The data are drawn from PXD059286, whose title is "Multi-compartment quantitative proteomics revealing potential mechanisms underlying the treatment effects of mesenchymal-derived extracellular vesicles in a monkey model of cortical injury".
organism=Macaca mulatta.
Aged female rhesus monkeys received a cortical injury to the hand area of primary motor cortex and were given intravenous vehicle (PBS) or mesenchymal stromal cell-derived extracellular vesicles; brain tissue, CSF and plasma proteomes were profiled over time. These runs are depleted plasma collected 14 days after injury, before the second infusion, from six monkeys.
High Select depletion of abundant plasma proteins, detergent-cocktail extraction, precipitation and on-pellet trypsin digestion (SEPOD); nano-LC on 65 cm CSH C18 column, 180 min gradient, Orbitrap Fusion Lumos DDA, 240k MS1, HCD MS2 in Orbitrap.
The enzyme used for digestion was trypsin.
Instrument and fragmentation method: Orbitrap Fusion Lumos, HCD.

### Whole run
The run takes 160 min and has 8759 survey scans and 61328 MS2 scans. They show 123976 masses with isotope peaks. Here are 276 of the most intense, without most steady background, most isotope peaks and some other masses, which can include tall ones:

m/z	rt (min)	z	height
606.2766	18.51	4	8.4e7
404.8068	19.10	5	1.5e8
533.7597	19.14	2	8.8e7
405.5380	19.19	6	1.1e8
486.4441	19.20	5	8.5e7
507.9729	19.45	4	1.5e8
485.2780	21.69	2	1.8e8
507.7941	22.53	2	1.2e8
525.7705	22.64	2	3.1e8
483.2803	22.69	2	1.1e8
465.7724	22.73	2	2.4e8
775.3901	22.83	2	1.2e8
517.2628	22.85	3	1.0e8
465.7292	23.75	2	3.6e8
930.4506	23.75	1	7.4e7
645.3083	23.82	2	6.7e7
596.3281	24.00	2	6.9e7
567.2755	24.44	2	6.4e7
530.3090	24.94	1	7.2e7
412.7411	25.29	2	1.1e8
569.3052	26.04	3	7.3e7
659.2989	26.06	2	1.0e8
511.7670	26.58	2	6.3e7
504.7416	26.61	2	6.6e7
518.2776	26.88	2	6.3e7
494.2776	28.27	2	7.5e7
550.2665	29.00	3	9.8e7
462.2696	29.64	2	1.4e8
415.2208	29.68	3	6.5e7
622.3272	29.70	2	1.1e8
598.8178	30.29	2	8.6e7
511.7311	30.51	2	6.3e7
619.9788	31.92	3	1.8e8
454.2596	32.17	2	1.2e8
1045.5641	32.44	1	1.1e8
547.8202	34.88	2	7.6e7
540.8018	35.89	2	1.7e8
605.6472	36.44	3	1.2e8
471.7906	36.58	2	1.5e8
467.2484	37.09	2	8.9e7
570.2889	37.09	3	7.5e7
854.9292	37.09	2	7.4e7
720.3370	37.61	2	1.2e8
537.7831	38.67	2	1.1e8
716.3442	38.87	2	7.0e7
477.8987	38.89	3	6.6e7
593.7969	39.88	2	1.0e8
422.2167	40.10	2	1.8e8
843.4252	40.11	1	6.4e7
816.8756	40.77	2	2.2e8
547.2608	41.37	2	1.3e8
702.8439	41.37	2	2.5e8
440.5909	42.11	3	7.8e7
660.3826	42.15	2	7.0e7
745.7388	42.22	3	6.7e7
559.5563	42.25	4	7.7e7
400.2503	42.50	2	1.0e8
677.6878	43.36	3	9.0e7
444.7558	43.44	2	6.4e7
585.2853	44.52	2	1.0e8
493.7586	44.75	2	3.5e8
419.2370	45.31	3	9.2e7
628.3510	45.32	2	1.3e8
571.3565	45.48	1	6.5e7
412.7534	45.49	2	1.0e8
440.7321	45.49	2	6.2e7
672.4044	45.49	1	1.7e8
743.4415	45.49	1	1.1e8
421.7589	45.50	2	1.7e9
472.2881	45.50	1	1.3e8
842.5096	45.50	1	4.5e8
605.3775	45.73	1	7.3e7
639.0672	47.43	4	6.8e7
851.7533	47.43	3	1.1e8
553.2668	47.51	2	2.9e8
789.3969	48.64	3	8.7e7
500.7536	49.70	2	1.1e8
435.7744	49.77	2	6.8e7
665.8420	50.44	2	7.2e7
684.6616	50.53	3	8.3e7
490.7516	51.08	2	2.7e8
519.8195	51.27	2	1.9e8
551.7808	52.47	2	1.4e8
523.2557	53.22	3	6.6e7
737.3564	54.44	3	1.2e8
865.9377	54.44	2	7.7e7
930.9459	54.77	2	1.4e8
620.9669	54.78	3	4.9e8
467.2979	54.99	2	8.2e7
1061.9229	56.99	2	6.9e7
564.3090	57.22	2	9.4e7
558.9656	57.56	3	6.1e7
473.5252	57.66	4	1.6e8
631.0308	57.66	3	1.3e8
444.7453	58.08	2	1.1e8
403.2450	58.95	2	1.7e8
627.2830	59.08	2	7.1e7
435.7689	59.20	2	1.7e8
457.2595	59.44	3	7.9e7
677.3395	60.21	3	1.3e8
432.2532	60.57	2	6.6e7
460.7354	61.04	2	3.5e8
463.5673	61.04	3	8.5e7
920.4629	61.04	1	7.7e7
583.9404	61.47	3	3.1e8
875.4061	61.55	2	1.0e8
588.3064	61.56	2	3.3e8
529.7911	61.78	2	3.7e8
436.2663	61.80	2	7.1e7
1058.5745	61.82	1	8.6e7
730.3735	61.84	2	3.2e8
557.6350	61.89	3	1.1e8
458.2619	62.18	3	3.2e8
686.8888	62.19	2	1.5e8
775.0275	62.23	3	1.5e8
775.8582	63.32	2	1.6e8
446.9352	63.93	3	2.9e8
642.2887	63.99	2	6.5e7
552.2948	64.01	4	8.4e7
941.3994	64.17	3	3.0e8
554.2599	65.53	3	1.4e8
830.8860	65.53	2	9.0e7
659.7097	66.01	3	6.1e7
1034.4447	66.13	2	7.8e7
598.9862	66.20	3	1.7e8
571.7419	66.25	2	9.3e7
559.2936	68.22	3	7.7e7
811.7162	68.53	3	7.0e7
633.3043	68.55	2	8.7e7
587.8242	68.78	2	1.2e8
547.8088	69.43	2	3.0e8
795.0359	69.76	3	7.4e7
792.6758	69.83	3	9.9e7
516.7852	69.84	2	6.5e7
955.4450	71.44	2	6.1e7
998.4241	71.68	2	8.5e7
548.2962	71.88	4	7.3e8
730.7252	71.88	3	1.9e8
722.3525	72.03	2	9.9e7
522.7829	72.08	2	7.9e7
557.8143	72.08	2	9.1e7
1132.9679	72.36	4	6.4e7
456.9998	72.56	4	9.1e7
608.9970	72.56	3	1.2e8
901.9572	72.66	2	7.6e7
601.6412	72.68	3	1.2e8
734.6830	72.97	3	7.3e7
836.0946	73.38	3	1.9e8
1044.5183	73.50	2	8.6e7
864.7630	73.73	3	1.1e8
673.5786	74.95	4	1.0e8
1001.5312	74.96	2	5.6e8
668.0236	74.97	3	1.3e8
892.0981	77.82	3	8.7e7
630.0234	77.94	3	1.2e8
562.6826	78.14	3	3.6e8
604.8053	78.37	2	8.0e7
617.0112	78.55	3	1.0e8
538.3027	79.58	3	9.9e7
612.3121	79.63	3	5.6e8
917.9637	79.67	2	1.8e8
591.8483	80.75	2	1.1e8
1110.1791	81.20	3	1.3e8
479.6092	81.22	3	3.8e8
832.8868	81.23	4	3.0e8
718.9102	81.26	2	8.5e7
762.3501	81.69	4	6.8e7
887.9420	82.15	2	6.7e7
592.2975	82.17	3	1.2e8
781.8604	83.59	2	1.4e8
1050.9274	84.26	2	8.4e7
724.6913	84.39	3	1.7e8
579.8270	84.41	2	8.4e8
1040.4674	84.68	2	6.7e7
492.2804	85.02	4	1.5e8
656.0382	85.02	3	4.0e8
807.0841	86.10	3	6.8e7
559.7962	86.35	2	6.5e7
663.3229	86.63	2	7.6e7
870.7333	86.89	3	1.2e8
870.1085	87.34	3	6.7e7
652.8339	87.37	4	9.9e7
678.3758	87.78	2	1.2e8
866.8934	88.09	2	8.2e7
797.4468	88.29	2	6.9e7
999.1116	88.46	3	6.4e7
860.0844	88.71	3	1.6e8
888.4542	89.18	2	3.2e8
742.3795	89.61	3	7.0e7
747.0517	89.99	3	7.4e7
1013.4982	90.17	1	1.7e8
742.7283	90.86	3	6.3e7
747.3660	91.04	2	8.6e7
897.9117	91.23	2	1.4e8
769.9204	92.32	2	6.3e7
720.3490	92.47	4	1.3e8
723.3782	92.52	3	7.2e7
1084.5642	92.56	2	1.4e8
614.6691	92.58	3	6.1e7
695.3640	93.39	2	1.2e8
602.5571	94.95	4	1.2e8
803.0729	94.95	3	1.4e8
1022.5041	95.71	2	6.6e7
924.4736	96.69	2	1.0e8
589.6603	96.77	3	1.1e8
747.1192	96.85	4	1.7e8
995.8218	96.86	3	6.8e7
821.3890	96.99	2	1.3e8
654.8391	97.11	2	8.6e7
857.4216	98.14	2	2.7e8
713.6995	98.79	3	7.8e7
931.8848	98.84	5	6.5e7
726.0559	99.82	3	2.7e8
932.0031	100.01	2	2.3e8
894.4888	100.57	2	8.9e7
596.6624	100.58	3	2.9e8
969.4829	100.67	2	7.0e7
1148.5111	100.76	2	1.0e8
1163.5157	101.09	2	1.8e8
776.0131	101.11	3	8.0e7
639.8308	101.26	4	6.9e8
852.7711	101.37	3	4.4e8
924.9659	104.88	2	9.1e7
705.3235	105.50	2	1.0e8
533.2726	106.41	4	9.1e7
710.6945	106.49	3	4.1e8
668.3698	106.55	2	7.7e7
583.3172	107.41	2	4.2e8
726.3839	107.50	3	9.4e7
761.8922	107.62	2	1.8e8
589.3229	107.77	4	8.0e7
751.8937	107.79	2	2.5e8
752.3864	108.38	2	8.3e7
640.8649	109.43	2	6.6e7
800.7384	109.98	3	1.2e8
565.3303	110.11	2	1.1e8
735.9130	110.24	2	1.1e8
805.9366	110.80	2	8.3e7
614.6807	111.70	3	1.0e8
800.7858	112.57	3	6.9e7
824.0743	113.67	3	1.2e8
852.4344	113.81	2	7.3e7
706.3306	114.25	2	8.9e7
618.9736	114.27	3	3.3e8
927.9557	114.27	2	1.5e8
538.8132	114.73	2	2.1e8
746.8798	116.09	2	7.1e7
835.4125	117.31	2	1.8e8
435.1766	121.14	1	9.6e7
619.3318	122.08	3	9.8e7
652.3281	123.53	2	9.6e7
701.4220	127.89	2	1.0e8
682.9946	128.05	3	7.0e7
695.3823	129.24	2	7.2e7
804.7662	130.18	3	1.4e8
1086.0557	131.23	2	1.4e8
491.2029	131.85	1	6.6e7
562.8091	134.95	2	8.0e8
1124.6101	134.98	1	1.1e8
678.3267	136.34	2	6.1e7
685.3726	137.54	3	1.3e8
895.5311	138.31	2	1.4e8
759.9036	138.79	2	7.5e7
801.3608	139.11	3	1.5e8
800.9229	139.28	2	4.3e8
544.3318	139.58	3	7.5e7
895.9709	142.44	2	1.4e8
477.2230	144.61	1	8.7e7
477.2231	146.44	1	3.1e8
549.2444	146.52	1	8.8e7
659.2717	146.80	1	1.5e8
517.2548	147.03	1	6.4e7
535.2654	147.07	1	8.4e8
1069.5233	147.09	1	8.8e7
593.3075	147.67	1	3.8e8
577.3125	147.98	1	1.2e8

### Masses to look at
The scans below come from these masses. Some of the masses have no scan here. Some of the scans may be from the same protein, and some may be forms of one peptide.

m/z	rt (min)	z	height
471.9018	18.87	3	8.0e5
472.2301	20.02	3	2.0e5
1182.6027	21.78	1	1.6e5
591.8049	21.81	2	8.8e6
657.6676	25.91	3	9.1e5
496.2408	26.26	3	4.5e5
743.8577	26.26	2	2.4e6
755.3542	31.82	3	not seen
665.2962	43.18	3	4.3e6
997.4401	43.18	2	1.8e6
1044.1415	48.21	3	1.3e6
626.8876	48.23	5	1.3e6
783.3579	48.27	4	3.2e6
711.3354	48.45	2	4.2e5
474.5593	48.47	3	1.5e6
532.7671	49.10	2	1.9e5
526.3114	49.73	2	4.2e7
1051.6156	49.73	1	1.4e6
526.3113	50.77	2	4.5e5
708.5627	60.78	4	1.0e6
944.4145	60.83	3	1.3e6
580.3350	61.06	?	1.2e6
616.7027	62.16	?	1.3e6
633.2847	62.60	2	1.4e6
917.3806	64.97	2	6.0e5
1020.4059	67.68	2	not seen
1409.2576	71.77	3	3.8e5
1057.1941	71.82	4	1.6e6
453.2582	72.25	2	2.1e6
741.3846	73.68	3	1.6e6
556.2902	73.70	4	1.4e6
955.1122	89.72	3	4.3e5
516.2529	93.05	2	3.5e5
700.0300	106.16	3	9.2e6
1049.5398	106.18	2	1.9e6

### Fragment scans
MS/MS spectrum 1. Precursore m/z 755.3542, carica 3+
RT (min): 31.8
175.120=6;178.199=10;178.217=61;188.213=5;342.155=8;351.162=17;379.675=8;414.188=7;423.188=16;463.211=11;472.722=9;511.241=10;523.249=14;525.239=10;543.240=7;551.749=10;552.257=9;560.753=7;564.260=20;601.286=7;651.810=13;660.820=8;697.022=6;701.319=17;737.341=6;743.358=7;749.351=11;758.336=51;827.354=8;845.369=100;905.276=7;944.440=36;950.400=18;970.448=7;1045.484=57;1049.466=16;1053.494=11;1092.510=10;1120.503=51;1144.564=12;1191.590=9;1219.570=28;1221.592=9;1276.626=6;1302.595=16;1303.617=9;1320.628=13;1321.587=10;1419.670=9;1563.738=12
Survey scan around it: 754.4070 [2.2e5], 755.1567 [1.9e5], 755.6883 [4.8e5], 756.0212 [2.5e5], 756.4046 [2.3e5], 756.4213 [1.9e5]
Putative peptide: GTGENYRGDVAVTVSGHTC[Carbamidomethyl]QR (very strong)
Source protein: a variant or close relative of Plasminogen (PLG, P12545)
Matched peaks: 175.120 y1; 342.155 y5-H2O^2; 351.162 y5^2; 379.675 y6^2; 414.188 y7-H2O^2; 423.188 y7^2; 463.211 y3; 472.722 y8^2; 523.249 y9^2; 525.239 b10^2; 551.749 b11-H2O^2; 560.753 b11^2; 564.260 y4; 601.286 b12-H2O^2; 651.810 b13-H2O^2; 660.820 b13^2; 701.319 y5; 749.351 prec-H2O^3; 758.336 y6; 827.354 y7-H2O; 845.369 y7; 944.440 y8; 950.400 b9; 1045.484 y9; 1049.466 b10; 1053.494 y19^2; 1092.510 a11; 1120.503 b11; 1144.564 y10; 1219.570 b12; 1302.595 b13-H2O; 1303.617 b13-NH3; 1320.628 b13; 1419.670 b14; 1563.738 b16

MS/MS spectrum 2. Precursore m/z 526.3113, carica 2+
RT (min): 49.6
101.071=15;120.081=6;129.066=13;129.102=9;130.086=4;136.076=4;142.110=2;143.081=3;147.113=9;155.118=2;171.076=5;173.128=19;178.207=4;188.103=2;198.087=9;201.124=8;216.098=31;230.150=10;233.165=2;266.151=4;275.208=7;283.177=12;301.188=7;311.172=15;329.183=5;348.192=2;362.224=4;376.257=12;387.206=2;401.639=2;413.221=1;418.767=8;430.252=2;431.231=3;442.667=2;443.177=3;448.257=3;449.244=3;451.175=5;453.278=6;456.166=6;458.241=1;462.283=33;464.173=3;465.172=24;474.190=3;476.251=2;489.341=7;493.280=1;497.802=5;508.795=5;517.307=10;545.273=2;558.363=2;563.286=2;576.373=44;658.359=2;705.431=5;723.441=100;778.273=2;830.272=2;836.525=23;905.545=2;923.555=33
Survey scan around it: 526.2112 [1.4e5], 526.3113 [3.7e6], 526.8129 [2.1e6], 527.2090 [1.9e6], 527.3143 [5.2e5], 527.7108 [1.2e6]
Putative peptide: GASLFSITKK (very strong)
Source protein: Plasminogen (PLG, P12545)
Matched peaks: 101.071 a2; 120.081 Imm-F; 129.066 b2; 129.102 y1-H2O; 130.086 y1-NH3; 147.113 y1; 173.128 internal SL-CO; 188.103 a3; 198.087 b3-H2O; 201.124 internal SL; 216.098 b3; 230.150 internal TK; 275.208 y2; 301.188 a4; 311.172 b4-H2O; 329.183 b4; 348.192 internal SLF; 362.224 y6^2; 376.257 y3; 418.767 y7^2; 448.257 a5; 449.244 internal FSIT; 453.278 y8-H2O^2; 458.241 b5-H2O; 462.283 y8^2; 476.251 b5; 489.341 y4; 497.802 y9^2; 517.307 prec-H2O^2; 545.273 b6-H2O; 558.363 y5-H2O; 563.286 b6; 576.373 y5; 658.359 b7-H2O; 705.431 y6-H2O; 723.441 y6; 836.525 y7; 905.545 y8-H2O; 923.555 y8

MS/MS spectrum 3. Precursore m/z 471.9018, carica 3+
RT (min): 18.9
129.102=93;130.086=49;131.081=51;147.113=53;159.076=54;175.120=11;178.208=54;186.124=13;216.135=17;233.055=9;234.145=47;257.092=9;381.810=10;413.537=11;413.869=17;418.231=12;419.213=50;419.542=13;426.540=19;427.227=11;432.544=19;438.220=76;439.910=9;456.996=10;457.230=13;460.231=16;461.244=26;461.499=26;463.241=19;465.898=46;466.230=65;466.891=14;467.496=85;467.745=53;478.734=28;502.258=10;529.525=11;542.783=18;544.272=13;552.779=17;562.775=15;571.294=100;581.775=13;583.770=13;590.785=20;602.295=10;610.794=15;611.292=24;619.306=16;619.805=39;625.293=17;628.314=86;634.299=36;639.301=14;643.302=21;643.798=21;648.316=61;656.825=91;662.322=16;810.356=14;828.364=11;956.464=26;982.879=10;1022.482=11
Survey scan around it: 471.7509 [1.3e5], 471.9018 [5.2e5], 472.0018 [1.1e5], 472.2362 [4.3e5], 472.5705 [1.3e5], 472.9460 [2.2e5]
Putative peptide: TGNGKNYRGTMSK (very strong)
Source protein: Plasminogen (PLG, P12545)
Matched peaks: 129.102 y1-H2O; 130.086 y1-NH3; 131.081 a2; 147.113 y1; 159.076 b2; 186.124 internal GK; 216.135 y2-H2O; 234.145 y2; 419.213 y11^3; 438.220 y12^3; 465.898 prec-H2O^3; 466.230 y4; 478.734 y8^2; 542.783 y9^2; 562.775 y10-NH3^2; 571.294 y10^2; 581.775 b11-H2O^2; 590.785 b11^2; 619.306 y11-H2O^2; 619.805 y11-NH3^2; 625.293 b12-H2O^2; 628.314 y11^2; 634.299 b12^2; 648.316 y12-NH3^2; 656.825 y12^2; 956.464 y8

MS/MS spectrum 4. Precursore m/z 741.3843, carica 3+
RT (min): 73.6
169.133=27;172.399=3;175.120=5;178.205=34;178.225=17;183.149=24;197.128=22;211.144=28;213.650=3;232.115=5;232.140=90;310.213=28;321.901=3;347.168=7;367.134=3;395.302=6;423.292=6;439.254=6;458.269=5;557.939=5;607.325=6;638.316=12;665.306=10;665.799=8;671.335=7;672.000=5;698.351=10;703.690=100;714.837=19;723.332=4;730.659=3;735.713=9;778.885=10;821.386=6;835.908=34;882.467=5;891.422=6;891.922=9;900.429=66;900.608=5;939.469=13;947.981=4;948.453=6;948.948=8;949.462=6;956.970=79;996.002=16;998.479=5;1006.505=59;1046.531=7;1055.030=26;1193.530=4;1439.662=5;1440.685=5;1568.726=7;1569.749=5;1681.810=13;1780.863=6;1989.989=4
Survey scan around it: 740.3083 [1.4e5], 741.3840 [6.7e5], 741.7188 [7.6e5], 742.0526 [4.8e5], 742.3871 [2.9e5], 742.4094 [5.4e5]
Putative peptide: LPVIENKVC[Carbamidomethyl]NRYEFLN[Deamidated]GR (very strong)
Source protein: a variant or close relative of Plasminogen (PLG, P12545)
Matched peaks: 169.133 internal PV-CO; 175.120 y1; 183.149 a2; 197.128 internal PV; 211.144 b2; 232.140 y2; 310.213 b3; 347.168 y3; 395.302 a4; 423.292 b4; 439.254 internal PVIE; 607.325 y5; 638.316 y15^3; 665.306 y10^2; 671.335 y16^3; 703.690 y17^3; 714.837 y11^2; 735.713 prec-NH3^3; 778.885 y12^2; 835.908 y13^2; 891.422 y14-H2O^2; 891.922 y14-NH3^2; 900.429 y14^2; 948.453 y15-NH3^2; 948.948 y15-NH3^2 isotope; 956.970 y15^2; 996.002 b16^2; 1006.505 y16^2; 1055.030 y17^2

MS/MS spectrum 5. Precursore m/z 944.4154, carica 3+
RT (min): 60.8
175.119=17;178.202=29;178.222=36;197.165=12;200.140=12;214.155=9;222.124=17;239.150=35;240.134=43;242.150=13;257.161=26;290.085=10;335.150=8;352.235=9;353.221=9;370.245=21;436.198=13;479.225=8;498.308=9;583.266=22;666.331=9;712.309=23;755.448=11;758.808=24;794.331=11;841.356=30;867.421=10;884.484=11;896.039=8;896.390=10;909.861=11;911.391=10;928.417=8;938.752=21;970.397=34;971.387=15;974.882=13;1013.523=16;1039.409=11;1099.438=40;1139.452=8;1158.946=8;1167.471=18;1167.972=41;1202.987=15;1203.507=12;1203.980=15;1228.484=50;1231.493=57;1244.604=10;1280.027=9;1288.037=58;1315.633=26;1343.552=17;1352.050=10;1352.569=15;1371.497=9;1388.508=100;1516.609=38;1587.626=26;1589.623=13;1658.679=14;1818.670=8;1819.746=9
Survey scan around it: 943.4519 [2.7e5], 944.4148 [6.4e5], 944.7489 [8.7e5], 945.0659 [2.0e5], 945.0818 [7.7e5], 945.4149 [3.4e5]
Putative peptide: KQLGAGSIEEC[Carbamidomethyl]AAKC[Carbamidomethyl]EEEEEFTC[Carbamidomethyl]R (very strong)
Source protein: Plasminogen (PLG, P12545)
Matched peaks: 175.119 y1; 200.140 internal AK; 214.155 internal QL-CO; 239.150 b2-H2O; 240.134 b2-NH3; 242.150 internal QL; 257.161 b2; 335.150 y2; 352.235 b3-H2O; 353.221 b3-NH3; 370.245 b3; 436.198 y3; 498.308 b5; 583.266 y4; 712.309 y5; 755.448 b8; 758.808 y11^2; 794.331 y12^2; 841.356 y6; 884.484 b9; 909.861 y14^2; 938.752 prec-NH3^3; 970.397 y7; 1013.523 b10; 1099.438 y8; 1158.946 y19-NH3^2; 1167.471 y19^2; 1167.972 y19^2 isotope; 1202.987 y20^2; 1228.484 y9; 1231.493 y21^2; 1244.604 b12; 1288.037 y22^2; 1315.633 b13; 1343.552 y23-NH3^2; 1371.497 y10-NH3; 1388.508 y10; 1516.609 y11; 1587.626 y12; 1658.679 y13

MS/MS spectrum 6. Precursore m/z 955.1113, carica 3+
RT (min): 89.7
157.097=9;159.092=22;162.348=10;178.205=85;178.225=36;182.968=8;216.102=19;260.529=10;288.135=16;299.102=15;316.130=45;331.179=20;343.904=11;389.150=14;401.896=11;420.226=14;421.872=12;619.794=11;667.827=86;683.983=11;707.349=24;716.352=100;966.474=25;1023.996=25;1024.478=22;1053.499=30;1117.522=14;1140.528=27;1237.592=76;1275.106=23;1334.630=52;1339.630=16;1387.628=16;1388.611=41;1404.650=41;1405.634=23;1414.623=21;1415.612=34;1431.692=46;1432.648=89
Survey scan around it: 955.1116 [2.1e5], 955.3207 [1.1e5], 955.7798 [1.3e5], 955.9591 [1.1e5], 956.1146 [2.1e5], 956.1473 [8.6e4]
Putative peptide: WELC[Carbamidomethyl]DIPRC[Carbamidomethyl]TTPPPSSGPTYQC[Carbamidomethyl]LK (strong)
Source protein: Plasminogen (PLG, P12545)
Matched peaks: 159.092 Imm-W; 288.135 a2; 316.130 b2; 389.150 internal LC[Carbamidomethyl]D; 420.226 y3; 667.827 y12^2; 707.349 y13-H2O^2; 716.352 y13^2; 966.474 y8; 1023.996 y18^2; 1053.499 y9; 1140.528 y10; 1237.592 y11; 1334.630 y12; 1404.650 a11; 1414.623 b11-H2O; 1415.612 b11-NH3; 1431.692 y13; 1432.648 b11

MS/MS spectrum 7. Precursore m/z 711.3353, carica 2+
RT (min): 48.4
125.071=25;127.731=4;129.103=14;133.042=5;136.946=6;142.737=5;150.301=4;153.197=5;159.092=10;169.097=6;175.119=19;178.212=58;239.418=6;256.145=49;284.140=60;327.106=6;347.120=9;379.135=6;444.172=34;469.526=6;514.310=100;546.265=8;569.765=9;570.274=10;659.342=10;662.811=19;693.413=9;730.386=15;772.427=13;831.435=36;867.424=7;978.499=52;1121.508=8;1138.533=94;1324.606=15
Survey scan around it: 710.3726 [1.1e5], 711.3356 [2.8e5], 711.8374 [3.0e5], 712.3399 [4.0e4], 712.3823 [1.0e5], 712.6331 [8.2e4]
Putative peptide: PWC[Carbamidomethyl]FTTDPNKR (very strong)
Source protein: Plasminogen (PLG, P12545)
Matched peaks: 133.042 Imm-C(cam); 159.092 Imm-W; 175.119 y1; 256.145 a2; 284.140 b2; 347.120 internal WC[Carbamidomethyl]; 444.172 b3; 514.310 y4; 569.765 y9^2; 662.811 y10^2; 730.386 y6; 831.435 y7; 978.499 y8; 1121.508 y9-NH3; 1138.533 y9; 1324.606 y10

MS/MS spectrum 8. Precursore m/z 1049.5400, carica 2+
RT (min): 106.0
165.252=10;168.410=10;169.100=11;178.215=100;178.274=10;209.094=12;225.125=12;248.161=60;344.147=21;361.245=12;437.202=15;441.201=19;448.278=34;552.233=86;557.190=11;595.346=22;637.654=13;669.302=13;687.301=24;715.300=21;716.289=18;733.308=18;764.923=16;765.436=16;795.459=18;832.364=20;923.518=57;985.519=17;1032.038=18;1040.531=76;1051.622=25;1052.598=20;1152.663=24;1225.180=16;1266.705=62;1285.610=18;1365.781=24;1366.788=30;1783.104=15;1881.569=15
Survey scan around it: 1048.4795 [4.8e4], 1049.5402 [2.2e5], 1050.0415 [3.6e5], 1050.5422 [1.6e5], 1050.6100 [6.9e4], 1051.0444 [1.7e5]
Putative peptide: EPLDDYVNTKGASLFSITK (very strong)
Source protein: Plasminogen (PLG, P12545)
Matched peaks: 209.094 b2-H2O; 248.161 y2; 344.147 internal LDD; 361.245 y3; 437.202 b4-H2O; 441.201 internal PLDD; 448.278 y4; 552.233 b5-H2O; 595.346 y5; 715.300 b6-H2O; 733.308 b6; 764.923 y14^2; 795.459 y7; 832.364 b7; 923.518 y9; 1040.531 prec-H2O^2; 1051.622 y10; 1152.663 y11; 1266.705 y12; 1285.610 b12-H2O; 1365.781 y13; 1366.788 y13 isotope

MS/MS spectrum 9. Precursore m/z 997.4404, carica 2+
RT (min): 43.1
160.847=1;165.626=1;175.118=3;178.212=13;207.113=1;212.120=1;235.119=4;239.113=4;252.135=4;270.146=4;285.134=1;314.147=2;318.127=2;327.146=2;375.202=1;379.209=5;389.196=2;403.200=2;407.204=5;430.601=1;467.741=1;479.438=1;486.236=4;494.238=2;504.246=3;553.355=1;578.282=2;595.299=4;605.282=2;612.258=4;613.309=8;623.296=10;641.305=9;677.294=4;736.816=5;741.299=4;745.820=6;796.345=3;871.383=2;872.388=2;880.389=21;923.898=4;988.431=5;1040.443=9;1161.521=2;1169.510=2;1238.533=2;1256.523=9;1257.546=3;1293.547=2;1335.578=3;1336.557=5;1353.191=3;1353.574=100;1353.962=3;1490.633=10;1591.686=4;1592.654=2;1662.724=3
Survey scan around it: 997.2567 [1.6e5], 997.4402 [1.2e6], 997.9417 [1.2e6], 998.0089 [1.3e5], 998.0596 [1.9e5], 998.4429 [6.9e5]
Putative peptide: FSPATHPSEGLEENYC[Carbamidomethyl]R (very strong)
Source protein: Plasminogen (PLG, P12545)
Matched peaks: 175.118 y1; 207.113 a2; 235.119 internal HP; 239.113 internal TH; 252.135 internal PAT-H2O; 270.146 internal PAT; 314.147 b3-H2O; 318.127 y2-NH3; 375.202 a4; 403.200 b4; 407.204 internal PATH; 486.236 b5-H2O; 504.246 b5; 612.258 y4; 613.309 a6; 623.296 b6-H2O; 641.305 b6; 677.294 y11^2; 736.816 y12-H2O^2; 741.299 y5; 745.820 y12^2; 796.345 y13^2; 871.383 y15-H2O^2; 880.389 y15^2; 923.898 y16^2; 988.431 prec-H2O^2; 1040.443 y8; 1256.523 y10; 1335.578 y11-H2O; 1336.557 y11-NH3; 1353.574 y11; 1490.633 y12; 1591.686 y13; 1662.724 y14

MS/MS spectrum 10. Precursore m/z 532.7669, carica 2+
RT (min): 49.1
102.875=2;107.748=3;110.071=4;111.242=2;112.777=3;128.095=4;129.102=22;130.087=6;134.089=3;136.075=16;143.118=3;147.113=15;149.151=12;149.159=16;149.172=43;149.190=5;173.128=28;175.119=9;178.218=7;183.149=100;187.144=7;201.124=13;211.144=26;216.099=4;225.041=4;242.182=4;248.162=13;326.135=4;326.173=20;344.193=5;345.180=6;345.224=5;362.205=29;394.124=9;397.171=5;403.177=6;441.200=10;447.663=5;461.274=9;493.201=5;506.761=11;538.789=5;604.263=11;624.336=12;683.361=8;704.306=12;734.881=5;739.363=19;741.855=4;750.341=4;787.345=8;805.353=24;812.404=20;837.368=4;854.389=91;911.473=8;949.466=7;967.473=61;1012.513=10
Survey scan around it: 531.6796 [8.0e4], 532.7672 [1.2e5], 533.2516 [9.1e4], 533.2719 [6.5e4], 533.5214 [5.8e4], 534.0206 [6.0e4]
Putative peptide: PLDDYVNTK (very strong)
Source protein: Plasminogen (PLG, P12545)
Matched peaks: 129.102 y1-H2O; 130.087 y1-NH3; 136.075 Imm-Y; 147.113 y1; 183.149 a2; 211.144 b2; 216.099 internal NT; 248.162 y2; 326.173 b3; 344.193 y3-H2O; 345.180 y3-NH3; 362.205 y3; 394.124 internal DDY; 441.200 b4; 461.274 y4; 604.263 b5; 624.336 y5; 739.363 y6; 837.368 y7-NH3; 854.389 y7; 949.466 y8-H2O; 967.473 y8

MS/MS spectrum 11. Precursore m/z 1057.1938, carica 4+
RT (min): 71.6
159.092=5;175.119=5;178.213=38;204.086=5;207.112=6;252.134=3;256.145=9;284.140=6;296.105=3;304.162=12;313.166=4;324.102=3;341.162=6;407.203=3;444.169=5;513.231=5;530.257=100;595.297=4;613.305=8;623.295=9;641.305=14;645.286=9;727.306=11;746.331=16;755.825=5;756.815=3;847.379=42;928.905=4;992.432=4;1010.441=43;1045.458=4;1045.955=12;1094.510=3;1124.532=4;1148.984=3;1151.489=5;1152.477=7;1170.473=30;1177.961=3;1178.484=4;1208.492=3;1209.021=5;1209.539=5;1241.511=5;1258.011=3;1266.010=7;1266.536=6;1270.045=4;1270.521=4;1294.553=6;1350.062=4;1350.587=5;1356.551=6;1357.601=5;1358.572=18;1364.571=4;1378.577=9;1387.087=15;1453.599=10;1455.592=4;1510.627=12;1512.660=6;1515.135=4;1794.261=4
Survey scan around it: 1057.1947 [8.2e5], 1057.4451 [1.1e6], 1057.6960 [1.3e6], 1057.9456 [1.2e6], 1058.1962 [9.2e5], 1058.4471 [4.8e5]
Putative peptide: FSPATHPSEGLEENYC[Carbamidomethyl]RNPDNDGQGPWC[Carbamidomethyl]YTTDPEER (very strong)
Source protein: Plasminogen (PLG, P12545)
Matched peaks: 159.092 Imm-W; 175.119 y1; 207.112 a2; 256.145 internal PW-CO; 284.140 internal PW; 296.105 internal YC[Carbamidomethyl]-CO; 304.162 y2; 324.102 internal YC[Carbamidomethyl]; 341.162 internal GPW; 407.203 internal PATH; 444.169 internal PWC[Carbamidomethyl]; 513.231 y4-NH3; 530.257 y4; 613.305 a6; 623.295 b6-H2O; 641.305 b6; 645.286 y5; 727.306 y11^2; 746.331 y6; 847.379 y7; 992.432 y8-H2O; 1010.441 y8; 1045.458 b18^2; 1124.532 b11; 1151.489 b20^2; 1170.473 y9; 1241.511 y31^3; 1350.062 b24-NH3^2; 1356.551 y10; 1358.572 b24^2; 1378.577 b25-NH3^2; 1387.087 b25^2; 1453.599 y11; 1510.627 y12

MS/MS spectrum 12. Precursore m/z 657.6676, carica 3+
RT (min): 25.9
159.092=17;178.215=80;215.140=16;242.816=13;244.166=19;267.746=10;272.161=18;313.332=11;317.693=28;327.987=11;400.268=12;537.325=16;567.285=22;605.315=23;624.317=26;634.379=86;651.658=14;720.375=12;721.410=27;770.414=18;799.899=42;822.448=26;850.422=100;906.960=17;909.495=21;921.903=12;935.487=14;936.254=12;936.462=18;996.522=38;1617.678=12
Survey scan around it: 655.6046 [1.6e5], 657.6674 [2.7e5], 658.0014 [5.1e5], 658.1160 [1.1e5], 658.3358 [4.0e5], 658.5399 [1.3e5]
Putative peptide: TGITC[Carbamidomethyl]QKWSSTSPHRPK (very strong)
Source protein: a variant or close relative of Plasminogen (PLG, P12545)
Matched peaks: 159.092 Imm-W; 215.140 internal IT; 244.166 y2; 272.161 b3; 317.693 y5^2; 400.268 y3; 537.325 y4; 567.285 y14^3; 634.379 y5; 651.658 prec-H2O^3; 721.410 y6; 799.899 y13^2; 850.422 y14^2; 906.960 y15^2; 909.495 y8; 996.522 y9

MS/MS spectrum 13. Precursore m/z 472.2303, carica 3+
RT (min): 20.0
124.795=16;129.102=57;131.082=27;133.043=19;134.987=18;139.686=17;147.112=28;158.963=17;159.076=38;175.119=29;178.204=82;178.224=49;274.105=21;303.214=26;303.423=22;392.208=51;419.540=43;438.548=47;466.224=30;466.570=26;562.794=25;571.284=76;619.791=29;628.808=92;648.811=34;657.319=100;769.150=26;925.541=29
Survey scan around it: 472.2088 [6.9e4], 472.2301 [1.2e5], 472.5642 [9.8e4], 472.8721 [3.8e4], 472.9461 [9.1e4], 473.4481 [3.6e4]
Against scan 3, this peptide measures about 0.99 Da heavier. Recurring here: that scan's b2, y1, y4 and y10^2. Shifted by that mass, divided by the ion's charge: scan 3's y11^2 to 628.808, y11^3 to 419.540, y12^2 to 657.319, y12^3 to 438.548.
Putative peptide: TGN[Deamidated]GKNYRGTMSK (moderate)
Source protein: Plasminogen (PLG, P12545), if the peptide is right
Matched peaks: 129.102 y1-H2O; 131.082 a2; 147.112 y1; 159.076 b2; 274.105 b3; 419.540 y11^3; 438.548 y12^3; 466.224 y4; 571.284 y10^2; 619.791 y11-H2O^2; 628.808 y11^2; 648.811 y12-NH3^2; 657.319 y12^2

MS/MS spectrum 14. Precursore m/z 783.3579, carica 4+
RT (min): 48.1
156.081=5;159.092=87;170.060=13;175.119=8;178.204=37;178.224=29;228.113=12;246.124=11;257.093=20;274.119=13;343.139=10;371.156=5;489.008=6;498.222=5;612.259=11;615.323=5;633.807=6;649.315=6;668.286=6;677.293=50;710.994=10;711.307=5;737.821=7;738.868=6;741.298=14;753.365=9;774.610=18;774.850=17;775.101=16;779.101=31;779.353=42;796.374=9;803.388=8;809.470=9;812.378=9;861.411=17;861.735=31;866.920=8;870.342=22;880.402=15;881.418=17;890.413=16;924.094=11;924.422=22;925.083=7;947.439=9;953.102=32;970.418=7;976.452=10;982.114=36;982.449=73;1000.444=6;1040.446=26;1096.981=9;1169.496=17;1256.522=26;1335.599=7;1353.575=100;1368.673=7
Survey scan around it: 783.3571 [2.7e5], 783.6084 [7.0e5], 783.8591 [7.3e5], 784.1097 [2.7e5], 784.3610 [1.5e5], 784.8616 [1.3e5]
Compared with scan 9, this peptide measures about 1136.54 Da heavier. Shared peaks include scan 9's y1, y4, y5, y8, y10, y11, y11^2 and y15^2.
Putative peptide: WSSTSPHRPTFSPATHPSEGLEENYC[Carbamidomethyl]R (very strong)
Source protein: Plasminogen (PLG, P12545)
Matched peaks: 159.092 Imm-W; 175.119 y1; 246.124 a2; 274.119 b2; 343.139 b3-H2O; 371.156 y5^2; 498.222 y3; 612.259 y4; 633.807 b11-H2O^2; 668.286 y11-H2O^2; 677.293 y11^2; 741.298 y5; 779.101 prec-NH3^4; 779.353 prec-NH3^4 isotope; 812.378 b15-NH3^2; 861.411 y22^3; 870.342 y6; 880.402 y15^2; 890.413 y23^3; 924.094 y24^3; 924.422 y24^3 isotope; 953.102 y25^3; 982.114 y26^3; 982.449 y26^3 isotope; 1040.446 y8; 1169.496 y9; 1256.522 y10; 1353.575 y11

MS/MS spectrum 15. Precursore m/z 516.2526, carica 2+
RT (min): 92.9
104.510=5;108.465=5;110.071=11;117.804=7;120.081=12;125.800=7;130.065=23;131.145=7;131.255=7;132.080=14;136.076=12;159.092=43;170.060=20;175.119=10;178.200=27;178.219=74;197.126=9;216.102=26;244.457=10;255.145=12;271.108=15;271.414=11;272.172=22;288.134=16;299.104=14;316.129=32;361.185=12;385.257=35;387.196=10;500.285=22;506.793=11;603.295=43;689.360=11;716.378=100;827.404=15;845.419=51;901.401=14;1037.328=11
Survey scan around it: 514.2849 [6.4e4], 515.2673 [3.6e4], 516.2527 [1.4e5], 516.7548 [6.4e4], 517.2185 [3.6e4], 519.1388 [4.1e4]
Putative peptide: WELCDIPR (very strong)
Source protein: Plasminogen (PLG, P12545)
Matched peaks: 159.092 Imm-W; 175.119 y1; 255.145 y2-NH3; 272.172 y2; 288.134 a2; 316.129 b2; 385.257 y3; 500.285 y4; 603.295 y5; 716.378 y6; 827.404 y7-H2O; 845.419 y7

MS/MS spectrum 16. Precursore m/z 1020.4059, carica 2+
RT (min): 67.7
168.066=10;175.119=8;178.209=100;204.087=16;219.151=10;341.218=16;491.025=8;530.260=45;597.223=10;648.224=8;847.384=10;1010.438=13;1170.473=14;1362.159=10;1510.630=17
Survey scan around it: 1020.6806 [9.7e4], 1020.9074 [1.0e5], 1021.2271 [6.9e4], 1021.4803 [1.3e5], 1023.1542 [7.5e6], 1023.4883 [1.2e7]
Compared with scan 11, this peptide measures about 2185.95 Da lighter. The peaks in common include scan 11's y1, y4, y7, y8, y9 and y12.
Putative peptide: DNDGQGPWC[Carbamidomethyl]YTTDPEER (strong)
Source protein: Plasminogen (PLG, P12545)
Matched peaks: 175.119 y1; 530.260 y4; 847.384 y7; 1010.438 y8; 1170.473 y9; 1510.630 y12

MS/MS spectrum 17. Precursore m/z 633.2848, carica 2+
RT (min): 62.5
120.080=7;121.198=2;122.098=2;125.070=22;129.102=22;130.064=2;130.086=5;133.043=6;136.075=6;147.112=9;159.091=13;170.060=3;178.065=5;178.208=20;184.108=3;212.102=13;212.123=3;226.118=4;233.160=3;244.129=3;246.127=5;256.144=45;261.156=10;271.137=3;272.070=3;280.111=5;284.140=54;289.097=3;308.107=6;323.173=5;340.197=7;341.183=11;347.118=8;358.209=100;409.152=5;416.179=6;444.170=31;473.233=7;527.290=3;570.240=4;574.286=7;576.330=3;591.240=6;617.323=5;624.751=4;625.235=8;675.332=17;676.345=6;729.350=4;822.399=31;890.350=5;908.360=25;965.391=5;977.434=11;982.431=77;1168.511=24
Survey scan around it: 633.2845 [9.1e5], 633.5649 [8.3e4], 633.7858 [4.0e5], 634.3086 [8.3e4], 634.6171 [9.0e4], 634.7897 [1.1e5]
Relative to scan 7, the neutral mass is about 156.10 Da lighter. Recurring here: that scan's b2 and b3. Moved by the same mass: scan 7's y4 to 358.209 (y3 here), y6 to 574.286 (y5 here), y7 to 675.332 (y6 here), y8 to 822.399 (y7 here), y9 to 982.431 (y8 here).
Putative peptide: PWC[Carbamidomethyl]FTTDPNK (very strong)
Source protein: Plasminogen (PLG, P12545)
Matched peaks: 120.080 Imm-F; 129.102 y1-H2O; 130.086 y1-NH3; 133.043 Imm-C(cam); 147.112 y1; 159.091 Imm-W; 184.108 internal PN-CO; 212.102 internal PN; 244.129 y2-NH3; 256.144 a2; 261.156 y2; 280.111 internal C[Carbamidomethyl]F-CO; 284.140 b2; 308.107 internal C[Carbamidomethyl]F; 340.197 y3-H2O; 341.183 y3-NH3; 347.118 internal WC[Carbamidomethyl]; 358.209 y3; 409.152 internal C[Carbamidomethyl]FT; 416.179 a3; 444.170 b3; 473.233 y4; 574.286 y5; 591.240 b4; 675.332 y6; 822.399 y7; 890.350 b7-H2O; 908.360 b7; 982.431 y8; 1168.511 y9

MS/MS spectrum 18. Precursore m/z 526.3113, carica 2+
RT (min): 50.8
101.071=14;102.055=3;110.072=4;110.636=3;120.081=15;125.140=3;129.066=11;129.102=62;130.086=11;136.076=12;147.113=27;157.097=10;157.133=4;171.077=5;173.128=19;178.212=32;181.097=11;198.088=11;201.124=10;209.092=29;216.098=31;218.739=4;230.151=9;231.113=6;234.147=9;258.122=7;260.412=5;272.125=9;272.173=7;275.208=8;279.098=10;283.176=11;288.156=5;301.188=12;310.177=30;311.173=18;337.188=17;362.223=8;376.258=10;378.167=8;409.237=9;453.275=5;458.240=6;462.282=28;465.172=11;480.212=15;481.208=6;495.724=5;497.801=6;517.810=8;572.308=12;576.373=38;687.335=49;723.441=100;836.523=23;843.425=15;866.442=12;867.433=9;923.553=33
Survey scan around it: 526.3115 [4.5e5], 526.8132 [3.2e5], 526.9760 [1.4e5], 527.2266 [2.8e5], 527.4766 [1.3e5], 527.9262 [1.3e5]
Same precursor as scan 2. Recurring here: that scan's y3, y5, y6, y6^2, y7, y8, y8^2 and y9^2.
Putative peptide: GASLFSITKK (very strong)
Source protein: Plasminogen (PLG, P12545)
Matched peaks: 101.071 a2; 120.081 Imm-F; 129.066 b2; 129.102 y1-H2O; 130.086 y1-NH3; 147.113 y1; 173.128 internal SL-CO; 198.088 b3-H2O; 201.124 internal SL; 216.098 b3; 230.151 internal TK; 275.208 y2; 311.173 b4-H2O; 362.223 y6^2; 376.258 y3; 453.275 y8-H2O^2; 458.240 b5-H2O; 462.282 y8^2; 497.801 y9^2; 576.373 y5; 723.441 y6; 836.523 y7; 923.553 y8

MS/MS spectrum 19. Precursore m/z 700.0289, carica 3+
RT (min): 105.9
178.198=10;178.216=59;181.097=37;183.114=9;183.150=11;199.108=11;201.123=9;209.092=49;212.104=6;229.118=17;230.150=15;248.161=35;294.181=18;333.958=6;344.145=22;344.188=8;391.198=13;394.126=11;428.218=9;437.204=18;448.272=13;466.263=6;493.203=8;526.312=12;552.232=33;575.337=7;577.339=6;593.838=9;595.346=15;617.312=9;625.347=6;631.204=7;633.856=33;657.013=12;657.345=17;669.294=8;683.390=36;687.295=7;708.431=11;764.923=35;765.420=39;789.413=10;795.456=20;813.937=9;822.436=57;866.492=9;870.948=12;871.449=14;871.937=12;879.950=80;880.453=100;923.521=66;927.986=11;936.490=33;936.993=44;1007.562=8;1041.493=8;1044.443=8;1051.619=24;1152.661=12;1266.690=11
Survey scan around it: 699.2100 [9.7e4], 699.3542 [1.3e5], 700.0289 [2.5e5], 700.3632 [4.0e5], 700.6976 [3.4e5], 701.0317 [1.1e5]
The same neutral mass as scan 8, at another charge and at about the same time. Recurring here: that scan's y2, y4, y5, y7, y9, y10, y11 and y14^2.
Putative peptide: EPLDDYVNTKGASLFSITK (very strong)
Source protein: Plasminogen (PLG, P12545)
Matched peaks: 183.114 internal SL-H2O; 199.108 a2; 201.123 internal SL; 209.092 b2-H2O; 229.118 internal LD; 230.150 y2-H2O; 248.161 y2; 344.145 internal LDD; 394.126 internal DDY; 437.204 b4-H2O; 448.272 y4; 526.312 y10^2; 552.232 b5-H2O; 577.339 y5-H2O; 595.346 y5; 625.347 y12-NH3^2; 633.856 y12^2; 657.013 y18^3; 657.345 y18^3 isotope; 683.390 y13^2; 708.431 y6; 764.923 y14^2; 765.420 y14^2 isotope; 795.456 y7; 822.436 y15^2; 866.492 y8; 870.948 y16-H2O^2; 871.449 y16-H2O^2 isotope; 879.950 y16^2; 880.453 y16^2 isotope; 923.521 y9; 927.986 y17-NH3^2; 936.490 y17^2; 936.993 y17^2 isotope; 1051.619 y10; 1152.661 y11

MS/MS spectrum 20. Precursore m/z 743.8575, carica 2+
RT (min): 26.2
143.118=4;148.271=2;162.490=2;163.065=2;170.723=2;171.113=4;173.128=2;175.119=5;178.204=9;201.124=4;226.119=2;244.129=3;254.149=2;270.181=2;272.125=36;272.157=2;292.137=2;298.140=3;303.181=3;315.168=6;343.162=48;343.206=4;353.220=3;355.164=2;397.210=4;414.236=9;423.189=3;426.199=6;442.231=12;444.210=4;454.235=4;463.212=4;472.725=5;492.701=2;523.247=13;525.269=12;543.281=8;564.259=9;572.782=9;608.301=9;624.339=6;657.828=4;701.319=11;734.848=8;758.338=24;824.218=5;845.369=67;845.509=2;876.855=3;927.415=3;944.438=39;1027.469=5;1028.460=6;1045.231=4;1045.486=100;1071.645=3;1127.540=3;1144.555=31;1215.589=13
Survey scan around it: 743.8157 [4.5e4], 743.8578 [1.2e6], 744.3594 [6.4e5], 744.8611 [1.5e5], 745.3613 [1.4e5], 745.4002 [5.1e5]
Relative to scan 1, this peptide measures about 777.34 Da lighter. Recurring here: scan 1's y6, y7, y7^2, y8, y8^2, y9, y9^2 and y10. Moved by the same mass: scan 1's b10 to 272.125 (b3 here), b11 to 343.162 (b4 here), b12 to 442.231 (b5 here), b13 to 543.281 (b6 here).
Putative peptide: GDVAVTVSGHTC[Carbamidomethyl]QR (very strong)
Source protein: a variant or close relative of Plasminogen (PLG, P12545)
Matched peaks: 143.118 internal VA-CO; 171.113 internal VA; 173.128 internal VT-CO; 175.119 y1; 201.124 internal VT; 244.129 a3; 270.181 internal VAV; 272.125 b3; 303.181 y2; 315.168 a4; 343.162 b4; 414.236 a5; 423.189 y7^2; 442.231 b5; 463.212 y3; 472.725 y8^2; 523.247 y9^2; 525.269 b6-H2O; 543.281 b6; 564.259 y4; 572.782 y10^2; 608.301 y11^2; 624.339 b7-H2O; 657.828 y12^2; 701.319 y5; 734.848 prec-H2O^2; 758.338 y6; 845.369 y7; 927.415 y8-NH3; 944.438 y8; 1027.469 y9-H2O; 1028.460 y9-NH3; 1045.486 y9; 1144.555 y10; 1215.589 y11

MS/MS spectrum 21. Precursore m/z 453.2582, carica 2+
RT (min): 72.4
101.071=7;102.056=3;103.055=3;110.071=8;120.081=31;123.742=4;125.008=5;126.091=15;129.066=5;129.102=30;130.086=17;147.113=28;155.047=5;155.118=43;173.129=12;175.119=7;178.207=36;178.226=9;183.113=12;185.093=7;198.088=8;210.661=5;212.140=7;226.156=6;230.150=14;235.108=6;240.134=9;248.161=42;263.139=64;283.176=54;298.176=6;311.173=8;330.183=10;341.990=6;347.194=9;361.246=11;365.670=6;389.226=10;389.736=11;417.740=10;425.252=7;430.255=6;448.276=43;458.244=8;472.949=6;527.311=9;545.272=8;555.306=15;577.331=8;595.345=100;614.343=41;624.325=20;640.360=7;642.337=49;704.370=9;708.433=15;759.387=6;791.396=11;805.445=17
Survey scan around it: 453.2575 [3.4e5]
Relative to scan 2, the neutral mass is about 146.11 Da lighter. The peaks in common include that scan's b2 and y1. Moved by the same mass, divided by the ion's charge: that scan's y8^2 to 389.226 (y7^2 here).
Putative peptide: GAS[Dehydrated]LFSITK (strong)
Source protein: Plasminogen (PLG, P12545)
Matched peaks: 101.071 a2; 120.081 Imm-F; 129.066 b2; 129.102 y1-H2O; 130.086 y1-NH3; 147.113 y1; 198.088 b3; 230.150 y2-H2O; 248.161 y2; 283.176 a4; 298.176 y5^2; 311.173 b4; 330.183 internal S[Dehydrated]LF; 361.246 y3; 389.226 y7^2; 448.276 y4; 458.244 b5; 545.272 b6; 577.331 y5-H2O; 595.345 y5; 708.433 y6

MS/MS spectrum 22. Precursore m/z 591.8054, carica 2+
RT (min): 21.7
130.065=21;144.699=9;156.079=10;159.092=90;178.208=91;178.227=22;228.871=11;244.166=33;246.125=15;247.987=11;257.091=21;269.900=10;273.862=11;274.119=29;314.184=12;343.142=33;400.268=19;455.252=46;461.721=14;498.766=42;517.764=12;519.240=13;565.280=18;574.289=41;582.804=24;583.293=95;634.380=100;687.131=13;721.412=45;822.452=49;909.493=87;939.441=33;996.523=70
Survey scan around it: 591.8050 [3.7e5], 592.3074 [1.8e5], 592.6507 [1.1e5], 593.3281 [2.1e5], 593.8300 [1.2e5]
Relative to scan 12, the neutral mass is about 788.38 Da lighter. Recurring here: scan 12's y2, y3, y5, y6, y8 and y9.
Putative peptide: WSSTSPHRPK (very strong)
Source protein: a variant or close relative of Plasminogen (PLG, P12545)
Matched peaks: 159.092 Imm-W; 244.166 y2; 246.125 a2; 274.119 b2; 343.142 b3-H2O; 400.268 y3; 455.252 y8^2; 498.766 y9^2; 582.804 prec-H2O^2; 583.293 prec-NH3^2; 634.380 y5; 721.412 y6; 909.493 y8; 939.441 b8; 996.523 y9

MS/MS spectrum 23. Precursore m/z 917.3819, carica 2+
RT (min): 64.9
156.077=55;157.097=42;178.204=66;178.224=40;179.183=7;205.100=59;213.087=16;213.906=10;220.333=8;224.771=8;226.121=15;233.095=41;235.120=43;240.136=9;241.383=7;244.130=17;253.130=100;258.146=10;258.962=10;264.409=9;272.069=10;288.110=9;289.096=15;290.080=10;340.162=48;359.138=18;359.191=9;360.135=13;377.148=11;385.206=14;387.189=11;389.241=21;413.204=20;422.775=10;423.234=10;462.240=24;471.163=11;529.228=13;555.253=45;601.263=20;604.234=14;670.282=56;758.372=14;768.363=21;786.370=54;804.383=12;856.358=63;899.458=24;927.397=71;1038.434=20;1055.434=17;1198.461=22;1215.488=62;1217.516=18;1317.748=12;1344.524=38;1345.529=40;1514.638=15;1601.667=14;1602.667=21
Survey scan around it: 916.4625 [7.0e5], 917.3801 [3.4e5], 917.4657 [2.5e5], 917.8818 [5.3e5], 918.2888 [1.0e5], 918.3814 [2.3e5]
Putative peptide: TMSGLEC[Carbamidomethyl]QAWDSQSPH (very strong)
Source protein: Plasminogen (PLG, P12545)
Matched peaks: 156.077 y1; 205.100 a2; 233.095 b2; 235.120 y2-H2O; 240.136 internal SGL-H2O; 253.130 y2; 258.146 internal SGL; 272.069 internal EC[Carbamidomethyl]-H2O; 289.096 internal C[Carbamidomethyl]Q; 290.080 internal EC[Carbamidomethyl]; 340.162 y3; 359.138 b4-H2O; 360.135 internal C[Carbamidomethyl]QA; 377.148 b4; 387.189 internal SGLE; 555.253 y5; 601.263 b6-H2O; 670.282 y6; 856.358 y7; 927.397 y8; 1038.434 y9-NH3; 1198.461 y10-NH3; 1215.488 y10; 1344.524 y11; 1345.529 y11 isotope; 1514.638 y13; 1601.667 y14; 1602.667 y14 isotope

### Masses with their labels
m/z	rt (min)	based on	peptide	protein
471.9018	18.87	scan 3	TGNGKNYRGTMSK	PLG
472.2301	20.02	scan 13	TGN[Deamidated]GKNYRGTMSK (uncertain)	PLG, if the peptide is right
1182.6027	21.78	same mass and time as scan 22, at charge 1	WSSTSPHRPK	a variant or close relative of PLG
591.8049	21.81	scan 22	WSSTSPHRPK	a variant or close relative of PLG
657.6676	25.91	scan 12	TGITC[Carbamidomethyl]QKWSSTSPHRPK	a variant or close relative of PLG
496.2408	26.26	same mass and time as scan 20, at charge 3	GDVAVTVSGHTC[Carbamidomethyl]QR	a variant or close relative of PLG
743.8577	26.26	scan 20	GDVAVTVSGHTC[Carbamidomethyl]QR	a variant or close relative of PLG
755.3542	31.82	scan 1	GTGENYRGDVAVTVSGHTC[Carbamidomethyl]QR	a variant or close relative of PLG
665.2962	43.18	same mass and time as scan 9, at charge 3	FSPATHPSEGLEENYC[Carbamidomethyl]R	PLG
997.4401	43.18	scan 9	FSPATHPSEGLEENYC[Carbamidomethyl]R	PLG
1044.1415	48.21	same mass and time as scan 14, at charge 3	WSSTSPHRPTFSPATHPSEGLEENYC[Carbamidomethyl]R	PLG
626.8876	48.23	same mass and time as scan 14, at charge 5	WSSTSPHRPTFSPATHPSEGLEENYC[Carbamidomethyl]R	PLG
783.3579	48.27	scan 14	WSSTSPHRPTFSPATHPSEGLEENYC[Carbamidomethyl]R	PLG
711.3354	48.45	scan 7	PWC[Carbamidomethyl]FTTDPNKR	PLG
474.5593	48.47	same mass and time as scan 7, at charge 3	PWC[Carbamidomethyl]FTTDPNKR	PLG
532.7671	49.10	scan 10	PLDDYVNTK	PLG
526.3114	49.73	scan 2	GASLFSITKK	PLG
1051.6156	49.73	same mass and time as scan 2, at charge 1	GASLFSITKK	PLG
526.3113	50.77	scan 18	GASLFSITKK	PLG
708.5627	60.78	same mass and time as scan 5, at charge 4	KQLGAGSIEEC[Carbamidomethyl]AAKC[Carbamidomethyl]EEEEEFTC[Carbamidomethyl]R	PLG
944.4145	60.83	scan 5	KQLGAGSIEEC[Carbamidomethyl]AAKC[Carbamidomethyl]EEEEEFTC[Carbamidomethyl]R	PLG
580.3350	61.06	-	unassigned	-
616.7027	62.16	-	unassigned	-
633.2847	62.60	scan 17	PWC[Carbamidomethyl]FTTDPNK	PLG
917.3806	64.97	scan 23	TMSGLEC[Carbamidomethyl]QAWDSQSPH	PLG
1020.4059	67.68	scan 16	DNDGQGPWC[Carbamidomethyl]YTTDPEER	PLG
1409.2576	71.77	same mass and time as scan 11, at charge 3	FSPATHPSEGLEENYC[Carbamidomethyl]RNPDNDGQGPWC[Carbamidomethyl]YTTDPEER	PLG
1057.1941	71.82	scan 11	FSPATHPSEGLEENYC[Carbamidomethyl]RNPDNDGQGPWC[Carbamidomethyl]YTTDPEER	PLG
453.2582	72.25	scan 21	GAS[Dehydrated]LFSITK	PLG
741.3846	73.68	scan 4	LPVIENKVC[Carbamidomethyl]NRYEFLN[Deamidated]GR	a variant or close relative of PLG
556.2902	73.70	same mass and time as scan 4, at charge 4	LPVIENKVC[Carbamidomethyl]NRYEFLN[Deamidated]GR	a variant or close relative of PLG
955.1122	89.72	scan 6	WELC[Carbamidomethyl]DIPRC[Carbamidomethyl]TTPPPSSGPTYQC[Carbamidomethyl]LK	PLG
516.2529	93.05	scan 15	WELCDIPR	PLG
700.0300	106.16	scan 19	EPLDDYVNTKGASLFSITK	PLG
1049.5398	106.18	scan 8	EPLDDYVNTKGASLFSITK	PLG

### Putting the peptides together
- Scans 1, 2, 3, 4, 5, 6, 7, 8, 9, 10, 11, 12, 14, 15, 16, 17, 18, 19, 20, 21, 22 and 23: 20 peptides of Plasminogen (PLG, P12545) or of its close relatives. Scan 13 may belong here too.